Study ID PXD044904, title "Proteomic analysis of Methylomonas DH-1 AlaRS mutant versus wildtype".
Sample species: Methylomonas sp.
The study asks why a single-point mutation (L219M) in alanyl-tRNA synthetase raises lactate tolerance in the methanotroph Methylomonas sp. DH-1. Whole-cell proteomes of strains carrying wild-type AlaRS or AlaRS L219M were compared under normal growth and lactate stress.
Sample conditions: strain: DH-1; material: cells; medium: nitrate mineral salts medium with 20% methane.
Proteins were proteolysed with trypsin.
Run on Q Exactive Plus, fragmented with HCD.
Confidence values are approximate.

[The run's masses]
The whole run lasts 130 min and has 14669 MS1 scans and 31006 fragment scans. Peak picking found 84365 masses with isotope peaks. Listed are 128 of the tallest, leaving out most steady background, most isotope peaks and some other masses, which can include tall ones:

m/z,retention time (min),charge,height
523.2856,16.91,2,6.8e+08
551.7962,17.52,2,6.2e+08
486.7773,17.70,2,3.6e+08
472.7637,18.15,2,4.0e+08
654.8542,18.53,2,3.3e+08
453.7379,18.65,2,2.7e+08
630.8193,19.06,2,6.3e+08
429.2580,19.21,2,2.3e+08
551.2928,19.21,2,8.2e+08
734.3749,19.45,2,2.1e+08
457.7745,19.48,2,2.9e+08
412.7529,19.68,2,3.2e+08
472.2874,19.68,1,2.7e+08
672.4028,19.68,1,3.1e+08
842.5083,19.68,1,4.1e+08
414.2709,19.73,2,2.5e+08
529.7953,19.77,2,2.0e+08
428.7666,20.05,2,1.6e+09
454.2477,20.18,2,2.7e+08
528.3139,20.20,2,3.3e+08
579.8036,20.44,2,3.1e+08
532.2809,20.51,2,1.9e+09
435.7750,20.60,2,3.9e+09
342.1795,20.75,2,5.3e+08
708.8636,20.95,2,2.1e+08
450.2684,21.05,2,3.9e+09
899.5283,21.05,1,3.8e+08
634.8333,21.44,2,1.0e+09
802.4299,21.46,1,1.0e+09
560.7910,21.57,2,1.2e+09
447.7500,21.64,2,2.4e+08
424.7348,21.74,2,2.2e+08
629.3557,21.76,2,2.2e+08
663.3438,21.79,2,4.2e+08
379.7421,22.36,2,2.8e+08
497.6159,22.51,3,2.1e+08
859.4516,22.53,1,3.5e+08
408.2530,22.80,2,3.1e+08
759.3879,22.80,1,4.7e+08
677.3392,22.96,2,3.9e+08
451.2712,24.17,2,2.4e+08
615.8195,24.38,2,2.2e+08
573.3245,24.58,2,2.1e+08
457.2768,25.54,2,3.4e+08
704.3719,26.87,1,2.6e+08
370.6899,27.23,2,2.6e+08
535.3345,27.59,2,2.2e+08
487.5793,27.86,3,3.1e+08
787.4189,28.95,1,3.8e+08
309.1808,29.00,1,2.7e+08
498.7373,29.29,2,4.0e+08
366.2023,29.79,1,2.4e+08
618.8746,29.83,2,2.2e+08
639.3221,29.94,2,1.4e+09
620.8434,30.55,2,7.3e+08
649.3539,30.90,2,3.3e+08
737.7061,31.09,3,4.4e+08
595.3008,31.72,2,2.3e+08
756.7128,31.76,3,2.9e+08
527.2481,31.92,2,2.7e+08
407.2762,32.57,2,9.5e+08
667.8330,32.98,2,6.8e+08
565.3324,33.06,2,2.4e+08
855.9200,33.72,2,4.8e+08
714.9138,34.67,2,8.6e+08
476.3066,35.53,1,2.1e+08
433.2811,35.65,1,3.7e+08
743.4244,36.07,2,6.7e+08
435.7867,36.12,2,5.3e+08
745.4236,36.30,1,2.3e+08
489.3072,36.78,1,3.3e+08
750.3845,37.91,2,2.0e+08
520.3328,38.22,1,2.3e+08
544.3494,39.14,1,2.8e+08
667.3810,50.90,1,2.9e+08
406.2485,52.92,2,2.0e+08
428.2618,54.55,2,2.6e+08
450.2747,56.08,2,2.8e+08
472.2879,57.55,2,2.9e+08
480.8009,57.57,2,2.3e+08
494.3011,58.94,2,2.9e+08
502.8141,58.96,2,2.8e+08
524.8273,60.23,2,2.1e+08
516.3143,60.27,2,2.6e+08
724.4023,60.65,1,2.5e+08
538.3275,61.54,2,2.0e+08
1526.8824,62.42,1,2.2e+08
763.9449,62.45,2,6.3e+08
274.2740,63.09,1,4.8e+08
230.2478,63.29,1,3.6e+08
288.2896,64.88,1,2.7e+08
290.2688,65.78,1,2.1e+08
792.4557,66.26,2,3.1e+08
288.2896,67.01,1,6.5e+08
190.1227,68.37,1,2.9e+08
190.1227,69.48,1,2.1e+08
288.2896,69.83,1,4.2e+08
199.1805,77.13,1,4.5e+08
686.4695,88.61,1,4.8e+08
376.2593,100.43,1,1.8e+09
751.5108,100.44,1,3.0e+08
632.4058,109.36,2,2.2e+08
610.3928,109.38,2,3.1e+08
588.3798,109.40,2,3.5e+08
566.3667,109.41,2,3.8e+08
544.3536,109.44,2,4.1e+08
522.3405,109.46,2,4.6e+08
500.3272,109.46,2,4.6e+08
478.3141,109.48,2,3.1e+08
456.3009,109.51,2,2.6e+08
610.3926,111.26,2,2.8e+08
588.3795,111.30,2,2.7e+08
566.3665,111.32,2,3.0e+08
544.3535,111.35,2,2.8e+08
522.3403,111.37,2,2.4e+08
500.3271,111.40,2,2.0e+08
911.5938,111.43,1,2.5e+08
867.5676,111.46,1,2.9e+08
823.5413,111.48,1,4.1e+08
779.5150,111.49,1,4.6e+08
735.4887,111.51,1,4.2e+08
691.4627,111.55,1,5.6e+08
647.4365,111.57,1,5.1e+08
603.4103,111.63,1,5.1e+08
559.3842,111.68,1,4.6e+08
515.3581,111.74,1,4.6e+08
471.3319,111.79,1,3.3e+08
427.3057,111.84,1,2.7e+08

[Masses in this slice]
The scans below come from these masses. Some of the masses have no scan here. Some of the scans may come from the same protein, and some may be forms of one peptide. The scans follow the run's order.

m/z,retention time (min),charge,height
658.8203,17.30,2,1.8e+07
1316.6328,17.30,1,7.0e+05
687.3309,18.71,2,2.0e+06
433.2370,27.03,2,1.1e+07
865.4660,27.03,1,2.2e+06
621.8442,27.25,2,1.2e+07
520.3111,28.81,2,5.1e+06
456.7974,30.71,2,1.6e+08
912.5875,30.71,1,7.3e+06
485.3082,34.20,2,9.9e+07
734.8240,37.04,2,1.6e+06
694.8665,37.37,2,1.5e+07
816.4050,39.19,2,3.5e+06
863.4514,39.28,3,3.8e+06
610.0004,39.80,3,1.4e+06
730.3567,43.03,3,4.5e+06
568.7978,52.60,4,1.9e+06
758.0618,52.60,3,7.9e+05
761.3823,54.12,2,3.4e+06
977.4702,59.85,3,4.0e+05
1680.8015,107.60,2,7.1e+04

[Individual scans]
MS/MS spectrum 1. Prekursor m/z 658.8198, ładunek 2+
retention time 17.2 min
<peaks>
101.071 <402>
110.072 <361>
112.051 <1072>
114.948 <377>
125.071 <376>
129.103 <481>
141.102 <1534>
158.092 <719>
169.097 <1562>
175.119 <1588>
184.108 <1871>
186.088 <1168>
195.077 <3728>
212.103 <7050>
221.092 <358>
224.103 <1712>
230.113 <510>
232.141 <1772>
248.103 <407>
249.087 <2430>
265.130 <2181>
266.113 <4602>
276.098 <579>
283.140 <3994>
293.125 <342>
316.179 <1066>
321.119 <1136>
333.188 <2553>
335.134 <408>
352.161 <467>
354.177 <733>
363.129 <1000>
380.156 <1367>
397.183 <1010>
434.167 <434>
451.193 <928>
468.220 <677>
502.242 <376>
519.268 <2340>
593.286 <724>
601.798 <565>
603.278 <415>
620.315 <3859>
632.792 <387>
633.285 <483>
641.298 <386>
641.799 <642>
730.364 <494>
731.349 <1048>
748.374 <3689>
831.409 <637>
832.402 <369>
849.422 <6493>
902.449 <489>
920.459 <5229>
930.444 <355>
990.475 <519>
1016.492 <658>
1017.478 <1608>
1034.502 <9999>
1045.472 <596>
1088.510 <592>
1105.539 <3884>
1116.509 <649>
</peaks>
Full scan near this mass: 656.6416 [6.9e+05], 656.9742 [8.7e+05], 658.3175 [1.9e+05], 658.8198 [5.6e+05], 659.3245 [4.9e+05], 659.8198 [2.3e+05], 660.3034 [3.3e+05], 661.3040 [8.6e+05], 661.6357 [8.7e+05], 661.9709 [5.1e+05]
Top hit: NPANATQTWTGR
Probability correct: 99%
From: Histone (A1356_15900, A0A291IQP3, Methylomonas koyamae)
Fragment matches: 101.071 [Imm-Q], 141.102 [int(PA-CO)], 158.092 [y1-NH3], 169.097 [int(PA)], 175.119 [y1], 184.108 [a2], 186.088 [int(AN)], 195.077 [b2-NH3], 212.103 [b2], 230.113 [int(TQ)], 232.141 [y2], 265.130 [b3-H2O], 266.113 [b3-NH3], 283.140 [b3], 333.188 [y3], 354.177 [int(PANA)], 380.156 [b4-NH3], 397.183 [b4], 451.193 [b5-NH3], 468.220 [b5], 502.242 [y4-NH3], 519.268 [y4], 593.286 [y11-NH3 2+], 601.798 [y11 2+], 620.315 [y5], 730.364 [y6-H2O], 731.349 [y6-NH3], 748.374 [y6], 831.409 [y7-H2O], 832.402 [y7-NH3], 849.422 [y7], 902.449 [y8-H2O], 920.459 [y8], 1016.492 [y9-H2O], 1017.478 [y9-NH3], 1034.502 [y9], 1088.510 [y10-NH3], 1105.539 [y10]

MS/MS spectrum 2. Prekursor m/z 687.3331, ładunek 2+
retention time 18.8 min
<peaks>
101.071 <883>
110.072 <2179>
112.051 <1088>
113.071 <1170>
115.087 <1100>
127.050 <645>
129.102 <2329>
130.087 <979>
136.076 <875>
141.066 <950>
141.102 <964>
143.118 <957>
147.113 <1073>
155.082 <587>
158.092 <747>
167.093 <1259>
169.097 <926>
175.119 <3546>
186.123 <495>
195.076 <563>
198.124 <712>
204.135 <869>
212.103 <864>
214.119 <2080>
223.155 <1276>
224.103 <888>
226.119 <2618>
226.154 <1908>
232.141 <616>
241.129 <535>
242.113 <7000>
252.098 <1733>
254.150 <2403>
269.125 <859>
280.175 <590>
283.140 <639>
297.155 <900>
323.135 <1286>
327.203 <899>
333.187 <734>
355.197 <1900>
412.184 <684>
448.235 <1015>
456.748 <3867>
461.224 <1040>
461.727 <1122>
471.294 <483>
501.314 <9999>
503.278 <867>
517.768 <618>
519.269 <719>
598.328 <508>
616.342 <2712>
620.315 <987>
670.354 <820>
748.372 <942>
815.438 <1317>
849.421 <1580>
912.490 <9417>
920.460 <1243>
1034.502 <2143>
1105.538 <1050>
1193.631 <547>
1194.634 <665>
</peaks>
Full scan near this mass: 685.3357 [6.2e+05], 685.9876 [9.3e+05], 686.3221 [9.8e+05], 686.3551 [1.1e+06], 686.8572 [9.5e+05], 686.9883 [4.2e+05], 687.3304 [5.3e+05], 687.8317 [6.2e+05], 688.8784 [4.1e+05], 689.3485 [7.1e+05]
Compared with scan 1, this peptide measures about 57.03 Da heavier. Shared peaks include that scan's y3, y4, y5, y6, y7, y8, y9 and y10. Moved by the same mass: that scan's b2 to 269.125.
Top hit: (cam)-NPANATQTWTGR
Probability correct: 60%
From: Histone (A1356_15900, A0A291IQP3, Methylomonas koyamae), if the peptide is right
Fragment matches: 101.071 [Imm-Q], 158.092 [y1-NH3], 175.119 [y1], 232.141 [y2], 241.129 [a2], 252.098 [b2-NH3], 269.125 [b2], 323.135 [b3-NH3], 333.187 [y3], 519.269 [y4], 620.315 [y5], 748.372 [y6], 849.421 [y7], 920.460 [y8], 1034.502 [y9], 1105.538 [y10]

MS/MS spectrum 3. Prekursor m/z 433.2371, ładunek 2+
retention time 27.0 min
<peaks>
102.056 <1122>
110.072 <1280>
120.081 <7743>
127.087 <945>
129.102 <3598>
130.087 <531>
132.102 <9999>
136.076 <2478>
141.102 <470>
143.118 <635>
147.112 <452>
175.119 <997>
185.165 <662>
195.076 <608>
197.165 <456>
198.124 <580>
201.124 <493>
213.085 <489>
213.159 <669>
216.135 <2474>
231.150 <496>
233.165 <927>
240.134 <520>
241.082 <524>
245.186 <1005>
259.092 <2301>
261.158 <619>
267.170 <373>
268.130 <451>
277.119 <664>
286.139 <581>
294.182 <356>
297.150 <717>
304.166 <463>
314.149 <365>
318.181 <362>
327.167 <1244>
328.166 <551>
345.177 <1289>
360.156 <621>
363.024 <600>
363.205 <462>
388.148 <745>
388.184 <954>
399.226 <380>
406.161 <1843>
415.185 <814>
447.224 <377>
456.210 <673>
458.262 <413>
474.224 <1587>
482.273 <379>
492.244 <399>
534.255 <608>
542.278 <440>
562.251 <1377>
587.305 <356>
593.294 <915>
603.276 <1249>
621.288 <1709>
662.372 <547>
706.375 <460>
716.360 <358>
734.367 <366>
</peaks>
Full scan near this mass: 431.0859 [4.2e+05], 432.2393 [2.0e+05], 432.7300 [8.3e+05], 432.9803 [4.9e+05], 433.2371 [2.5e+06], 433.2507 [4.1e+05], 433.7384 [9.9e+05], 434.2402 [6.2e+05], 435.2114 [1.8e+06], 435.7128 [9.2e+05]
Top hit: SKEEFLI
Probability correct: 95%
From: Histone (A1356_15900, A0A291IQP3, Methylomonas koyamae)
Fragment matches: 102.056 [Imm-E], 120.081 [Imm-F], 132.102 [y1], 198.124 [b2-H2O], 216.135 [b2], 233.165 [int(FL-CO)], 241.082 [int(EE-H2O)], 245.186 [y2], 259.092 [int(EE)], 261.158 [int(FL)], 277.119 [int(EF)], 327.167 [b3-H2O], 345.177 [b3], 388.148 [int(EEF-H2O)], 406.161 [int(EEF)], 456.210 [b4-H2O], 474.224 [b4], 534.255 [int(KEEF)], 593.294 [a5], 603.276 [b5-H2O], 621.288 [b5], 706.375 [a6], 716.360 [b6-H2O], 734.367 [b6]

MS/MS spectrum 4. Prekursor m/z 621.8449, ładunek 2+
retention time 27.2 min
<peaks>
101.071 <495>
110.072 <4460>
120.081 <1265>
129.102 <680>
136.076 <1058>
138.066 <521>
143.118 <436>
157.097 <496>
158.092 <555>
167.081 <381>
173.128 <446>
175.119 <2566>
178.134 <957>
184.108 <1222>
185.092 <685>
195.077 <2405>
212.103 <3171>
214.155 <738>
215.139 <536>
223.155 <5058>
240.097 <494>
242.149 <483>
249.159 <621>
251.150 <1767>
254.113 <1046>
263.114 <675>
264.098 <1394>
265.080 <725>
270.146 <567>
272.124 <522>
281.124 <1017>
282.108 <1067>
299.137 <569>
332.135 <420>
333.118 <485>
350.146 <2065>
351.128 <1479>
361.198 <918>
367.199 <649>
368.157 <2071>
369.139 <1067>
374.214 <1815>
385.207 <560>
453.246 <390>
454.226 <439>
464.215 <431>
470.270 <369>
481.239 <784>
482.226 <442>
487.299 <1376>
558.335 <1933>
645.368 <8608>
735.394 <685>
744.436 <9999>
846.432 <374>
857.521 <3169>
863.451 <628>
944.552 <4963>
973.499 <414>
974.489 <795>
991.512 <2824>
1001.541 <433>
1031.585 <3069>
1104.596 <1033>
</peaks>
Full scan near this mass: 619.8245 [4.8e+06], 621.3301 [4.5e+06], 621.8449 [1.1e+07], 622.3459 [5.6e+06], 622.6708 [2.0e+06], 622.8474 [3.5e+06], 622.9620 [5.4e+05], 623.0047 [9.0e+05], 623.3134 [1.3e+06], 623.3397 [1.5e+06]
Top hit: NPSSIVSALGAAR
Probability correct: 99%
From: Uncharacterized protein (A1356_02615, A0A291ILX1, Methylomonas koyamae)
Fragment matches: 157.097 [int(PS-CO)], 158.092 [y1-NH3], 167.081 [int(PS-H2O)], 175.119 [y1], 184.108 [a2], 185.092 [int(PS)], 195.077 [b2-NH3], 212.103 [b2], 242.149 [int(ALG)], 254.113 [int(PSS-H2O)], 272.124 [int(PSS)], 281.124 [b3-H2O], 282.108 [b3-NH3], 299.137 [b3], 368.157 [b4-H2O], 369.139 [b4-NH3], 374.214 [y4], 385.207 [int(PSSI)], 470.270 [y5-NH3], 481.239 [b5-H2O], 482.226 [b5-NH3], 487.299 [y5], 558.335 [y6], 645.368 [y7], 744.436 [y8], 857.521 [y9], 944.552 [y10], 1031.585 [y11]

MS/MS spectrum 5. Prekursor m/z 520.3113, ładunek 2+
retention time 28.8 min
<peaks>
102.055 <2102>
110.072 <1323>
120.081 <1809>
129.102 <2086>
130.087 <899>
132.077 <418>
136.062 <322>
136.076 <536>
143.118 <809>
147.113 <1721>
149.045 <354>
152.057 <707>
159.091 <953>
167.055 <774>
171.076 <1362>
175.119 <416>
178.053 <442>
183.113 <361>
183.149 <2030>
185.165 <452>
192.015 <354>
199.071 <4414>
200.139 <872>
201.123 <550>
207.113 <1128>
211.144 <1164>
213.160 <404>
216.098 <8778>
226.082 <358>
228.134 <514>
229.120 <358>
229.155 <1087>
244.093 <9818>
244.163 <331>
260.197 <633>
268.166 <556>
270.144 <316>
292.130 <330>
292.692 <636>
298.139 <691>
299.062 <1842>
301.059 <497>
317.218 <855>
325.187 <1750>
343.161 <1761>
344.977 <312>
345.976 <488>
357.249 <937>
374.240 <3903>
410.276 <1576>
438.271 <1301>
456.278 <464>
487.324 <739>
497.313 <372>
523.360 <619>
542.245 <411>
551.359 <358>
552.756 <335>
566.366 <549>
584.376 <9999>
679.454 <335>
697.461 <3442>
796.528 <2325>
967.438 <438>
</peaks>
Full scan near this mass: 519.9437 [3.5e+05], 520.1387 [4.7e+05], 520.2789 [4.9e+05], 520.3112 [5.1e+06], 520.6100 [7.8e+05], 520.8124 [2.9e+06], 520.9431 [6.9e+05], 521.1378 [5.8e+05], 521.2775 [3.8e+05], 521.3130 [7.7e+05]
Top hit: DQVLPINIK
Probability correct: 70%
Could also be: DQLVPINIK - 5%
Fragment matches for the leading candidate: 129.102 [y1-H2O], 130.087 [y1-NH3], 147.113 [y1], 183.149 [int(LP-CO)], 185.165 [int(VL-CO)], 200.139 [int(QV-CO)], 211.144 [int(LP)], 213.160 [int(VL)], 216.098 [a2], 226.082 [b2-H2O], 228.134 [int(QV)], 244.093 [b2], 244.163 [y4 2+], 260.197 [y2], 292.692 [y5 2+], 325.187 [int(PIN)], 343.161 [b3], 374.240 [y3], 438.271 [int(QVLP)], 487.324 [y4], 584.376 [y5], 697.461 [y6], 796.528 [y7]

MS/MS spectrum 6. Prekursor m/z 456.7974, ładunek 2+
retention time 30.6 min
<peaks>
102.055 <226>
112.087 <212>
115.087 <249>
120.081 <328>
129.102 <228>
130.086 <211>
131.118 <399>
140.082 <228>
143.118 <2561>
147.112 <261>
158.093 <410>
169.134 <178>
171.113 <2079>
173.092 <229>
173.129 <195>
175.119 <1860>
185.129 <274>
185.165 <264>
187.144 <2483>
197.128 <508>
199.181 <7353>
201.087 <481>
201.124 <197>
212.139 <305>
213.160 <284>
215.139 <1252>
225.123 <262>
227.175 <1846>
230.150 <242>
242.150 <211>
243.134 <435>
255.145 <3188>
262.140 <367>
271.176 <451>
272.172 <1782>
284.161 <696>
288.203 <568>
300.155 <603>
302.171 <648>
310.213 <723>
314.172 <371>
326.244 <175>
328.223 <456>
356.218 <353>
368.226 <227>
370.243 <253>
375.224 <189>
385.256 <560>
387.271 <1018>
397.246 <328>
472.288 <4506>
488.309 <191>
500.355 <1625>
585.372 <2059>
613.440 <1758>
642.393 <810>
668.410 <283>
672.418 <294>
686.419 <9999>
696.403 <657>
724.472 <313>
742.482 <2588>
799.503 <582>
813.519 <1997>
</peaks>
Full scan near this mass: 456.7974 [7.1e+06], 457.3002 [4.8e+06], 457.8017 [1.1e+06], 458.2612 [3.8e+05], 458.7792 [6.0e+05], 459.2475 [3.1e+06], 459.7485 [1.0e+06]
Top hit: VAELLVLR
Probability correct: 95%
From: Uncharacterized protein (A1356_02615, A0A291ILX1, Methylomonas koyamae)
Fragment matches: 102.055 [Imm-E], 112.087 [Imm-R-NH3], 143.118 [a2], 158.093 [y1-NH3], 171.113 [b2], 175.119 [y1], 271.176 [y2-NH3], 288.203 [y2], 300.155 [b3], 314.172 [int(AEL)], 326.244 [int(LLV)], 356.218 [int(ELL)], 370.243 [y3-NH3], 387.271 [y3], 500.355 [y4], 613.440 [y5], 724.472 [y6-H2O], 742.482 [y6], 813.519 [y7]
Probable second peptide in the scan: LITISIPR/2 at m/z 456.80, with 227.175 [b2], 272.172 [y2], 328.223 [b3], 385.256 [y3], 472.288 [y4], 585.372 [y5], 686.419 [y6], 799.503 [y7]

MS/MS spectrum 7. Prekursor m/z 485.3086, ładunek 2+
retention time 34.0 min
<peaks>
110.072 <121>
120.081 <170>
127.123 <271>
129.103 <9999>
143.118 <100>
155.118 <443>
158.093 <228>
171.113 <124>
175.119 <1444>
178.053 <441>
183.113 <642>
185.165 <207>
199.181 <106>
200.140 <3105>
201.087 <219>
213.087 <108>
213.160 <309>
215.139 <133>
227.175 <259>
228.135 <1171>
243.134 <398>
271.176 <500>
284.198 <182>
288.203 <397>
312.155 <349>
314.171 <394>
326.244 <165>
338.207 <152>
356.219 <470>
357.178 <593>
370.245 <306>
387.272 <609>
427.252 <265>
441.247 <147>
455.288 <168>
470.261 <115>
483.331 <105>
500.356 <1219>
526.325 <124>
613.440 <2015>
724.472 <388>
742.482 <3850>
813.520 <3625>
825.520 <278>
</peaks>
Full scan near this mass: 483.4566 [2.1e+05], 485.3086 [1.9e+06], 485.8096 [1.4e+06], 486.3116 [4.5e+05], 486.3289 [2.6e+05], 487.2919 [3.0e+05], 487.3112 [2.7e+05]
Against scan 6, the neutral mass is about 57.02 Da heavier. The peaks in common include that scan's y1, y2, y3, y4, y5, y6 and y7. Shifted by that mass: scan 6's b2 to 228.135, b3 to 357.178.
Top hit: (cam)-VAELLVLR
Probability correct: 60%
Could also be: (cam)-VAELLVIR - 30%
From: Uncharacterized protein (A1356_02615, A0A291ILX1, Methylomonas koyamae)
Fragment matches for the leading candidate: 129.103 [a1], 158.093 [y1-NH3], 175.119 [y1], 185.165 [int(LV-CO)], 199.181 [int(LL-CO)], 200.140 [a2], 201.087 [int(AE)], 213.160 [int(LV)], 215.139 [int(EL-CO)], 227.175 [int(LL)], 228.135 [b2], 243.134 [int(EL)], 271.176 [y2-NH3], 288.203 [y2], 314.171 [int(AEL)], 326.244 [int(LLV)], 338.207 [int(ELL-H2O)], 356.219 [int(ELL)], 357.178 [b3], 370.245 [y3-NH3], 387.272 [y3], 427.252 [int(AELL)], 455.288 [int(ELLV)], 470.261 [b4], 483.331 [y4-NH3], 500.356 [y4], 613.440 [y5], 724.472 [y6-H2O], 742.482 [y6], 813.520 [y7]

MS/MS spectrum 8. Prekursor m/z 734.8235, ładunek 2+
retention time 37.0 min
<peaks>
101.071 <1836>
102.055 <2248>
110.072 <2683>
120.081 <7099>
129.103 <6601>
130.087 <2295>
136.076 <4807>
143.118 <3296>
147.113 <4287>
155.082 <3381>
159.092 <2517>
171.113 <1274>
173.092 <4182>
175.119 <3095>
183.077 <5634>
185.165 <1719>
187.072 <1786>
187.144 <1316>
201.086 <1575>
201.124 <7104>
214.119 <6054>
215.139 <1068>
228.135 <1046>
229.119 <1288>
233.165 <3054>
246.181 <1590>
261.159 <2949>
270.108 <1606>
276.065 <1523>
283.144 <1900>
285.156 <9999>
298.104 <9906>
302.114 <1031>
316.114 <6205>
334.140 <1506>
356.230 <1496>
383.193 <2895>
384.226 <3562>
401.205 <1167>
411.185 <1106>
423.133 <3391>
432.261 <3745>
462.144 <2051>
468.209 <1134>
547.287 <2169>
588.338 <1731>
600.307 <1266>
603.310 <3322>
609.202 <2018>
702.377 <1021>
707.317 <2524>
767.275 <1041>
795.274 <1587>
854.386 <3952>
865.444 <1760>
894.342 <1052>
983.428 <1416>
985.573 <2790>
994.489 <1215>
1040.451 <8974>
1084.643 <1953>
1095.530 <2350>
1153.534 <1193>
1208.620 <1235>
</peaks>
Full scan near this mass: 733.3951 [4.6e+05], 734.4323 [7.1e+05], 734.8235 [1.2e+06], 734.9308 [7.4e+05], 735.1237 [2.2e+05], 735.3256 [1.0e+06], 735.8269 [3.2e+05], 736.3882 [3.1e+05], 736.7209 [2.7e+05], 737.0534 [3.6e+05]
Top hit: EADIGEFC(cam)DWVK
Probability correct: 99%
From: Uncharacterized protein (A1356_02615, A0A291ILX1, Methylomonas koyamae)
Fragment matches: 102.055 [a1], 120.081 [Imm-F], 129.103 [y1-H2O], 130.087 [y1-NH3], 147.113 [y1], 159.092 [Imm-W], 173.092 [a2], 183.077 [b2-H2O], 201.086 [b2], 246.181 [y2], 298.104 [b3-H2O], 316.114 [b3], 334.140 [int(GEF)], 411.185 [b4-H2O], 423.133 [int(FC(cam)D)], 432.261 [y3], 462.144 [int(C(cam)DW)], 468.209 [b5-H2O], 547.287 [y4], 707.317 [y5], 854.386 [y6], 983.428 [y7], 1040.451 [y8], 1153.534 [y9]

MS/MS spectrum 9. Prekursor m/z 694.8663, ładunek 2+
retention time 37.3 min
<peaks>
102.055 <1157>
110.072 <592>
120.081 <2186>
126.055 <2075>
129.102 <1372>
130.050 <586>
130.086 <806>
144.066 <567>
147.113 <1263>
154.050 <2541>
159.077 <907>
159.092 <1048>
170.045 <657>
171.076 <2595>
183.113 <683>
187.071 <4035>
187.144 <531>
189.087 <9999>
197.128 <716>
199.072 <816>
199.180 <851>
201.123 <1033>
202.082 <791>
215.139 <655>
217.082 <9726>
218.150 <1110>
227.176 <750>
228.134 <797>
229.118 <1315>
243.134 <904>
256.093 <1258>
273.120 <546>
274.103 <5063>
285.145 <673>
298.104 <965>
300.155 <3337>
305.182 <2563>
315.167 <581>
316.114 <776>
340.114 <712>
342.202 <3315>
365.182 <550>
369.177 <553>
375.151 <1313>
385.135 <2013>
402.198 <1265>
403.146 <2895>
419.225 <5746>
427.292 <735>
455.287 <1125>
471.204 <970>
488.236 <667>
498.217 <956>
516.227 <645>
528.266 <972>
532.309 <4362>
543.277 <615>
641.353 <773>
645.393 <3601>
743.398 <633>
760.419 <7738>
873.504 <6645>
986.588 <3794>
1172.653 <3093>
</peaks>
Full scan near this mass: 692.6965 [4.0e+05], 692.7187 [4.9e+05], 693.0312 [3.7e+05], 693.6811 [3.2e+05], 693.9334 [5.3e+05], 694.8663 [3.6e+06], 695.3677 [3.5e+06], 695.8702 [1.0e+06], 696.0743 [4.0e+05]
Top hit: SEGELLDIINSAK
Probability correct: 99%
From: Histone (A1356_15900, A0A291IQP3, Methylomonas koyamae)
Fragment matches: 102.055 [Imm-E], 129.102 [y1-H2O], 130.086 [y1-NH3], 147.113 [y1], 159.077 [int(SA)], 187.071 [int(EG)], 189.087 [a2], 199.072 [b2-H2O], 199.180 [int(LL-CO)], 201.123 [y2-NH3], 202.082 [int(NS)], 215.139 [int(EL-CO)], 217.082 [b2], 218.150 [y2], 227.176 [int(LL)], 228.134 [int(IN)], 229.118 [int(LD)], 243.134 [int(EL)], 256.093 [b3-H2O], 273.120 [int(NSA)], 274.103 [b3], 298.104 [int(EGE-H2O)], 300.155 [int(GEL)], 305.182 [y3], 315.167 [int(INS)], 316.114 [int(EGE)], 342.202 [int(LLD)], 375.151 [a4], 385.135 [b4-H2O], 402.198 [y4-NH3], 403.146 [b4], 419.225 [y4], 455.287 [int(LLDI)], 488.236 [a5], 498.217 [b5-H2O], 516.227 [b5], 532.309 [y5], 645.393 [y6], 743.398 [y7-NH3], 760.419 [y7], 873.504 [y8], 986.588 [y9], 1172.653 [y11]

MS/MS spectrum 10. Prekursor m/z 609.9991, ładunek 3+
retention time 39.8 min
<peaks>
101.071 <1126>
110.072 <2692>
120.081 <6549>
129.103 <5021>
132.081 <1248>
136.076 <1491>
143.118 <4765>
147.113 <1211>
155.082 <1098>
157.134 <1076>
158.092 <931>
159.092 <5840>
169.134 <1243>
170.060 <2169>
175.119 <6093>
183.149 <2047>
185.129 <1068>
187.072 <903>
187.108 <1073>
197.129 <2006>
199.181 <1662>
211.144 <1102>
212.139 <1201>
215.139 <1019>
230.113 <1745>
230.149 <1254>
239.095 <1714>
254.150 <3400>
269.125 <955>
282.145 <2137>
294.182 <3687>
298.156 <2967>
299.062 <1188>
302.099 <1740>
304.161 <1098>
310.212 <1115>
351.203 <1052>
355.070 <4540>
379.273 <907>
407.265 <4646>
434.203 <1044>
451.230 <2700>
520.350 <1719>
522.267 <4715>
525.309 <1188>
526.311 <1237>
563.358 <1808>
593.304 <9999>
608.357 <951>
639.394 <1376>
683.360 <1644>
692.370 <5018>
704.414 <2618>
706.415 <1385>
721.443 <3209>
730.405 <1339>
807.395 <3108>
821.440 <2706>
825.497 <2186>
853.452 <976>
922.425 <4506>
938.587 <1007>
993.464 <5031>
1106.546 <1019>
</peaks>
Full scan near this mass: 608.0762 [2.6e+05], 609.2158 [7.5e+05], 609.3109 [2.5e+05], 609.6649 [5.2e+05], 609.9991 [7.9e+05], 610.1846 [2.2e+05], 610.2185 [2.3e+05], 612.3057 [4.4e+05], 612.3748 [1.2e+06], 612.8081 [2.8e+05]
Top hit: WKPPVLIADDVAAFER with an M+1 precursor
Probability correct: 99%
From: Uncharacterized protein (A1356_02615, A0A291ILX1, Methylomonas koyamae)
Fragment matches: 120.081 [Imm-F], 157.134 [int(IA-CO)], 158.092 [b2 2+], 159.092 [Imm-W], 169.134 [int(PV-CO)], 175.119 [y1], 185.129 [int(IA)], 187.072 [int(AD)], 197.129 [int(PV)], 294.182 [int(PPV)], 298.156 [b2-NH3], 302.099 [int(ADD)], 304.161 [y2], 310.212 [int(PVL)], 407.265 [int(PPVL)], 434.203 [y3-NH3], 451.230 [y3], 520.350 [int(PPVLI)], 522.267 [y4], 593.304 [y5], 608.357 [b5], 692.370 [y6], 704.414 [b6-NH3], 721.443 [b6], 807.395 [y7], 922.425 [y8], 993.464 [y9], 1106.546 [y10]

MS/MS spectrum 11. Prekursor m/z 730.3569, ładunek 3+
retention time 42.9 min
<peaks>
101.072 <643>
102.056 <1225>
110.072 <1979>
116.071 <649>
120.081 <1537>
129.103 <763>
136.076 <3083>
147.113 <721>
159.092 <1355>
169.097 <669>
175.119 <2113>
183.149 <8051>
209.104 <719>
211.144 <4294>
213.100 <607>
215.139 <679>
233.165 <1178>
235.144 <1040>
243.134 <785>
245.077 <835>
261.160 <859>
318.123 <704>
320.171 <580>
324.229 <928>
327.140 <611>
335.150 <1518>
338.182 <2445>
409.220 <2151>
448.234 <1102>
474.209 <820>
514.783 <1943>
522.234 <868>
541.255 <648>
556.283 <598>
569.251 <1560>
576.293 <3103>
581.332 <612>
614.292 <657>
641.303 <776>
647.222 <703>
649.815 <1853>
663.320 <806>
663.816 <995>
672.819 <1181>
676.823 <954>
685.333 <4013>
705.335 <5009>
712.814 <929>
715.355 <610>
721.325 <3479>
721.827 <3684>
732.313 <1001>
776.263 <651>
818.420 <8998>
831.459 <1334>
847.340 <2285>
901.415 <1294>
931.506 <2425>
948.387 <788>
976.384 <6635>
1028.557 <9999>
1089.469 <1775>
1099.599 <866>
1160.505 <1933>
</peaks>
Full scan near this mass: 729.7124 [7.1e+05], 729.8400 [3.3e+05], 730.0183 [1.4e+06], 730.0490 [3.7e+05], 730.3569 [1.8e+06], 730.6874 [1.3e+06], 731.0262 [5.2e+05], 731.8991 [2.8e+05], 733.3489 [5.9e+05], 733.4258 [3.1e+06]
Top hit: SLHAC(cam)YDELAPILEQLC(cam)R with an M+1 precursor
Probability correct: 99%
From: Uncharacterized protein (A1356_02615, A0A291ILX1, Methylomonas koyamae)
Fragment matches: 101.072 [Imm-Q], 102.056 [Imm-E], 110.072 [Imm-H], 136.076 [Imm-Y], 169.097 [int(AP)], 175.119 [y1], 183.149 [int(PI-CO)], 209.104 [int(HA)], 211.144 [int(PI)], 215.139 [int(EL-CO)], 243.134 [int(EL)], 245.077 [int(DE)], 318.123 [y2-NH3], 320.171 [b3-H2O], 324.229 [int(PIL)], 335.150 [y2], 338.182 [b3], 409.220 [b4], 448.234 [y3], 514.783 [y8 2+], 541.255 [a5], 569.251 [b5], 576.293 [y4], 581.332 [int(PILEQ)], 663.320 [y16 3+], 676.823 [b12-H2O 2+], 705.335 [y5], 732.313 [b6], 818.420 [y6], 847.340 [b7], 931.506 [y7], 948.387 [a8], 976.384 [b8], 1028.557 [y8], 1089.469 [b9], 1099.599 [y9], 1160.505 [b10]

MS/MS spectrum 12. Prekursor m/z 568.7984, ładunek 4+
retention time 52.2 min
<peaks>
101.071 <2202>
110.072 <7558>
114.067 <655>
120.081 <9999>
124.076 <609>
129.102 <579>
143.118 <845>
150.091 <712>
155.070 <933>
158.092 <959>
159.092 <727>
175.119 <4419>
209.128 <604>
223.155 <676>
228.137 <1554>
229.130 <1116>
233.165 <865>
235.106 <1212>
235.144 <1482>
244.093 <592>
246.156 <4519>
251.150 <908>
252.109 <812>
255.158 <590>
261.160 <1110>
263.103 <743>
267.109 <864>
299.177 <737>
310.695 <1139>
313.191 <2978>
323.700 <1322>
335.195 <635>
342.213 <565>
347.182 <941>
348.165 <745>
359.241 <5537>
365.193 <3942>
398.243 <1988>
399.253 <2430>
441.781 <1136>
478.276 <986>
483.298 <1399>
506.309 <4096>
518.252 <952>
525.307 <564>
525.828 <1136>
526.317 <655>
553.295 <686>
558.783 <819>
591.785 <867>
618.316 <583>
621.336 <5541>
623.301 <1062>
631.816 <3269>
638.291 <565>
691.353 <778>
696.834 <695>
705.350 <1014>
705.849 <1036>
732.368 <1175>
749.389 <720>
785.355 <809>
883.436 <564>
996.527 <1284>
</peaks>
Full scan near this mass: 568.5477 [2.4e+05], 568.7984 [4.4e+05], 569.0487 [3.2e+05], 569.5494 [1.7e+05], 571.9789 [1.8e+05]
Top hit: INHIFNSGLHEFLQDFIAR with an M+1 precursor
Probability correct: 99%
From: Uncharacterized protein (A1356_02615, A0A291ILX1, Methylomonas koyamae)
Fragment matches: 101.071 [Imm-Q], 110.072 [Imm-H], 120.081 [Imm-F], 158.092 [y1-NH3], 175.119 [y1], 223.155 [int(HI-CO)], 228.137 [b2], 229.130 [y2-NH3], 233.165 [int(IF-CO)], 235.106 [int(DF-CO)], 244.093 [int(QD)], 246.156 [y2], 251.150 [int(HI)], 252.109 [int(NH)], 261.160 [int(IF)], 263.103 [int(DF)], 267.109 [int(HE)], 342.213 [y3-NH3], 347.182 [b3-H2O], 348.165 [b3-NH3], 359.241 [y3], 365.193 [b3], 478.276 [b4], 506.309 [y4], 558.783 [b10-NH3 2+], 621.336 [y5], 623.301 [b11-NH3 2+], 631.816 [b11 2+], 696.834 [b12-NH3 2+], 705.350 [b12 2+], 705.849 [b12 2+ isotope], 732.368 [y6-NH3], 749.389 [y6], 883.436 [b8], 996.527 [b9]

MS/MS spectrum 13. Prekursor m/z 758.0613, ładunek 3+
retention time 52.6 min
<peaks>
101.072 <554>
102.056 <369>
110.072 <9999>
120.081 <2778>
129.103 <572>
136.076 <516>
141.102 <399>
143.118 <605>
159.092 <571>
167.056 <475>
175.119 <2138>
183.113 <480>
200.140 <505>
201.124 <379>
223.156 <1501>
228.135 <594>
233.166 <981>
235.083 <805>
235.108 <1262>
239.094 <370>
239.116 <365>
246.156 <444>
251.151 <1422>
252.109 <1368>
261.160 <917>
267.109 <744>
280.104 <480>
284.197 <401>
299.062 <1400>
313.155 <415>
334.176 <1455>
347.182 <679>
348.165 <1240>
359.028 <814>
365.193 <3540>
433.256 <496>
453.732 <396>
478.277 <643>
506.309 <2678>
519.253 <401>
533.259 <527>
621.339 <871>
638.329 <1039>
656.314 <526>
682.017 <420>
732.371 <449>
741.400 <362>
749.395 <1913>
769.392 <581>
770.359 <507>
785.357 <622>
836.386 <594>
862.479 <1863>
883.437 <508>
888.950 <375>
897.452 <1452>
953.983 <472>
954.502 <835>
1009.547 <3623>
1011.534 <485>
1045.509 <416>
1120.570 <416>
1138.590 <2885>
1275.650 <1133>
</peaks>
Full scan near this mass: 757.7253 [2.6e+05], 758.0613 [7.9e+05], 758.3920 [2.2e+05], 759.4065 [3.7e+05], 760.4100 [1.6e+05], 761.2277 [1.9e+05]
Top hit: INHIFNSGLHEFLQDFIAR with an M+1 precursor
Probability correct: 99%
From: Uncharacterized protein (A1356_02615, A0A291ILX1, Methylomonas koyamae)
Fragment matches: 101.072 [Imm-Q], 102.056 [Imm-E], 110.072 [Imm-H], 120.081 [Imm-F], 175.119 [y1], 200.140 [a2], 223.156 [int(HI-CO)], 228.135 [b2], 233.166 [int(IF-CO)], 239.116 [int(HE-CO)], 246.156 [y2], 251.151 [int(HI)], 252.109 [int(NH)], 261.160 [int(IF)], 267.109 [int(HE)], 347.182 [b3-H2O], 348.165 [b3-NH3], 365.193 [b3], 478.277 [b4], 506.309 [y4], 621.339 [y5], 638.329 [y10 2+], 682.017 [y17 3+], 732.371 [y6-NH3], 749.395 [y6], 862.479 [y7], 883.437 [b8], 897.452 [y15 2+], 1009.547 [y8], 1120.570 [y9-H2O], 1138.590 [y9], 1275.650 [y10]

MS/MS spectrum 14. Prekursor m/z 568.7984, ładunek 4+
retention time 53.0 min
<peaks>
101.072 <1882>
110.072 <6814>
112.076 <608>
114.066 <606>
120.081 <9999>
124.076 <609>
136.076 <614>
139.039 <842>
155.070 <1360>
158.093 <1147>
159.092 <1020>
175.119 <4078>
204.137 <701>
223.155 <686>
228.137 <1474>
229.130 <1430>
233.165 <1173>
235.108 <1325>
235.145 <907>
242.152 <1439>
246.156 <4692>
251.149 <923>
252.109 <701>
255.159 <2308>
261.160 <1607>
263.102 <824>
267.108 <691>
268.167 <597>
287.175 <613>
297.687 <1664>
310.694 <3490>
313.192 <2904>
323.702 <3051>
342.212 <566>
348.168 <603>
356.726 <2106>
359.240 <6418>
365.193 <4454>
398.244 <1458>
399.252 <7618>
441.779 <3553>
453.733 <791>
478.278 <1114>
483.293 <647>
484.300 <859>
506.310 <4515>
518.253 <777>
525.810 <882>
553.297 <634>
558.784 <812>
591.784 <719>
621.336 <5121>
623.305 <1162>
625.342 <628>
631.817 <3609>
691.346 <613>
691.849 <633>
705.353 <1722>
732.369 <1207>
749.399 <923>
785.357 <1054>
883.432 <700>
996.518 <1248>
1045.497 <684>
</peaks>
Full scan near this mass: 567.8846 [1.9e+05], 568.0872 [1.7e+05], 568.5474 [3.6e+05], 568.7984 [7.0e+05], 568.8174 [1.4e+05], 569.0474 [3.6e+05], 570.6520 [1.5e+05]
Top hit: INHIFNSGLHEFLQDFIAR with an M+1 precursor
Probability correct: 99%
From: Uncharacterized protein (A1356_02615, A0A291ILX1, Methylomonas koyamae)
Fragment matches: 101.072 [Imm-Q], 110.072 [Imm-H], 120.081 [Imm-F], 158.093 [y1-NH3], 175.119 [y1], 223.155 [int(HI-CO)], 228.137 [b2], 229.130 [y2-NH3], 233.165 [int(IF-CO)], 235.108 [int(DF-CO)], 242.152 [int(LQ)], 246.156 [y2], 251.149 [int(HI)], 252.109 [int(NH)], 261.160 [int(IF)], 263.102 [int(DF)], 267.108 [int(HE)], 342.212 [y3-NH3], 348.168 [b3-NH3], 359.240 [y3], 365.193 [b3], 478.278 [b4], 506.310 [y4], 558.784 [b10-NH3 2+], 621.336 [y5], 623.305 [b11-NH3 2+], 625.342 [b5], 631.817 [b11 2+], 705.353 [b12 2+], 732.369 [y6-NH3], 749.399 [y6], 996.518 [b9]

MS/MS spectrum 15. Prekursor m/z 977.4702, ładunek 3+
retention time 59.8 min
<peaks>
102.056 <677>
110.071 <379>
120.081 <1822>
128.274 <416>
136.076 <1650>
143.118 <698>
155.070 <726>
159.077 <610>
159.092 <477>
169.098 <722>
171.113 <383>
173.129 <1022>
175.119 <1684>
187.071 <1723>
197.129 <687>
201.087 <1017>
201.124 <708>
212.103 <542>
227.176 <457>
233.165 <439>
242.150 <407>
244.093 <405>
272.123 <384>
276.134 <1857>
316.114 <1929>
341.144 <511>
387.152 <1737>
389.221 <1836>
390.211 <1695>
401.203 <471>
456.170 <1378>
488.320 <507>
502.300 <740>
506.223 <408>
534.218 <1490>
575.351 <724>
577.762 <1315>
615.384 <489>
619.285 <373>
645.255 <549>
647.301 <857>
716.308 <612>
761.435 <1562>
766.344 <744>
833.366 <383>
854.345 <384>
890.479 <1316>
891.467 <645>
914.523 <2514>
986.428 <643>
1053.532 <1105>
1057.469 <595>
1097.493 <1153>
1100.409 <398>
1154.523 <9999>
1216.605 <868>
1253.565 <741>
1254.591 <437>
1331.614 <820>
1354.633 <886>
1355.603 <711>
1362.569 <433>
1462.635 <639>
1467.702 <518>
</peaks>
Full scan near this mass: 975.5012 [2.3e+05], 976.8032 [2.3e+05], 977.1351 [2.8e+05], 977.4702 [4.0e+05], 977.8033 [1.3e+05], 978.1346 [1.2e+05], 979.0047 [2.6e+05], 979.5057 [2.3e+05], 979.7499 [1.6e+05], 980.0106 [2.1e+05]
Top hit: FQLLLPNEDPTAEMDYYEWSSLLR
Probability correct: 99%
From: Uncharacterized protein (A1356_02615, A0A291ILX1, Methylomonas koyamae)
Fragment matches: 102.056 [Imm-E], 120.081 [Imm-F], 136.076 [Imm-Y], 159.092 [Imm-W], 175.119 [y1], 276.134 [b2], 341.144 [int(PNE)], 389.221 [b3], 456.170 [int(PNED)], 488.320 [y4], 502.300 [b4], 575.351 [y5], 615.384 [b5], 645.255 [int(PTAEMD)], 761.435 [y6], 890.479 [y7], 1053.532 [y8], 1216.605 [y9], 1331.614 [y10]

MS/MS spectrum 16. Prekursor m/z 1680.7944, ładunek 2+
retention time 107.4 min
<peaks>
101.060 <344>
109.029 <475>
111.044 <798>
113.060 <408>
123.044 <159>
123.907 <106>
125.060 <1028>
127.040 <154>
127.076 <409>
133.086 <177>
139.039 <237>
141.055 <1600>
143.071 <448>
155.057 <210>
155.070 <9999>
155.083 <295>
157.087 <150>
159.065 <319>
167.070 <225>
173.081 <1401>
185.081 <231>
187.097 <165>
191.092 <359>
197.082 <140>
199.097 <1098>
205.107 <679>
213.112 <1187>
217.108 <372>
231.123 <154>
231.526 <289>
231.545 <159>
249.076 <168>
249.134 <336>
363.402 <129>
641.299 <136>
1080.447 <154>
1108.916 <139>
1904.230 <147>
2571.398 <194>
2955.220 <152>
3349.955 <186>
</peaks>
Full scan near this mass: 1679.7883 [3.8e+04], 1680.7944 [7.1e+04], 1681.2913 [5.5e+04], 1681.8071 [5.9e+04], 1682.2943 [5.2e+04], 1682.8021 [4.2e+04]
Top hit: no reliable match

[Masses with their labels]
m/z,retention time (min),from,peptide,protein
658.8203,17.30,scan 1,NPANATQTWTGR,Histone (A0A291IQP3)
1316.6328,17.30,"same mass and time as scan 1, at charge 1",NPANATQTWTGR,Histone (A0A291IQP3)
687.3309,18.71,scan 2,(cam)-NPANATQTWTGR (uncertain),"Histone (A0A291IQP3), if the peptide is right"
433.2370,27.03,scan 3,SKEEFLI,Histone (A0A291IQP3)
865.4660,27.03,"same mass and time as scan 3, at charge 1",SKEEFLI,Histone (A0A291IQP3)
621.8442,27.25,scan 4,NPSSIVSALGAAR,Uncharacterized protein (A0A291ILX1)
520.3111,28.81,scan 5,DQVLPINIK (uncertain),-
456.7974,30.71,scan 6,VAELLVLR,Uncharacterized protein (A0A291ILX1)
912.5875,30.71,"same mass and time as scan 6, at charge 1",VAELLVLR,Uncharacterized protein (A0A291ILX1)
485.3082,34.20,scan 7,(cam)-VAELLVLR (I or L uncertain),Uncharacterized protein (A0A291ILX1)
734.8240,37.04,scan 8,EADIGEFC(cam)DWVK,Uncharacterized protein (A0A291ILX1)
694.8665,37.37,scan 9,SEGELLDIINSAK,Histone (A0A291IQP3)
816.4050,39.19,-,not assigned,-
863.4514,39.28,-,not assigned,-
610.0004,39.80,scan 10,WKPPVLIADDVAAFER with an M+1 precursor,Uncharacterized protein (A0A291ILX1)
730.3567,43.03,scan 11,SLHAC(cam)YDELAPILEQLC(cam)R with an M+1 precursor,Uncharacterized protein (A0A291ILX1)
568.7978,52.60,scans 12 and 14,INHIFNSGLHEFLQDFIAR with an M+1 precursor,Uncharacterized protein (A0A291ILX1)
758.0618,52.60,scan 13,INHIFNSGLHEFLQDFIAR with an M+1 precursor,Uncharacterized protein (A0A291ILX1)
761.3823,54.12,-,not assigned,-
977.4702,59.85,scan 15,FQLLLPNEDPTAEMDYYEWSSLLR,Uncharacterized protein (A0A291ILX1)
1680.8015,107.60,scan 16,not assigned,-

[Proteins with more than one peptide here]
- Scans 1, 3 and 9: 3 peptides of Histone (A1356_15900, A0A291IQP3, Methylomonas koyamae). These scans cover residues 8-20, 72-83 and 99-105 of its 105 residues. Scan 2 may belong here too.
- Scans 4, 6, 7, 8, 10, 11, 12, 13, 14 and 15: 7 peptides of Uncharacterized protein (A1356_02615, A0A291ILX1, Methylomonas koyamae). These scans cover residues 46-61, 81-93, 128-139, 182-205, 226-233, 239-256 and 278-296 of its 313 residues.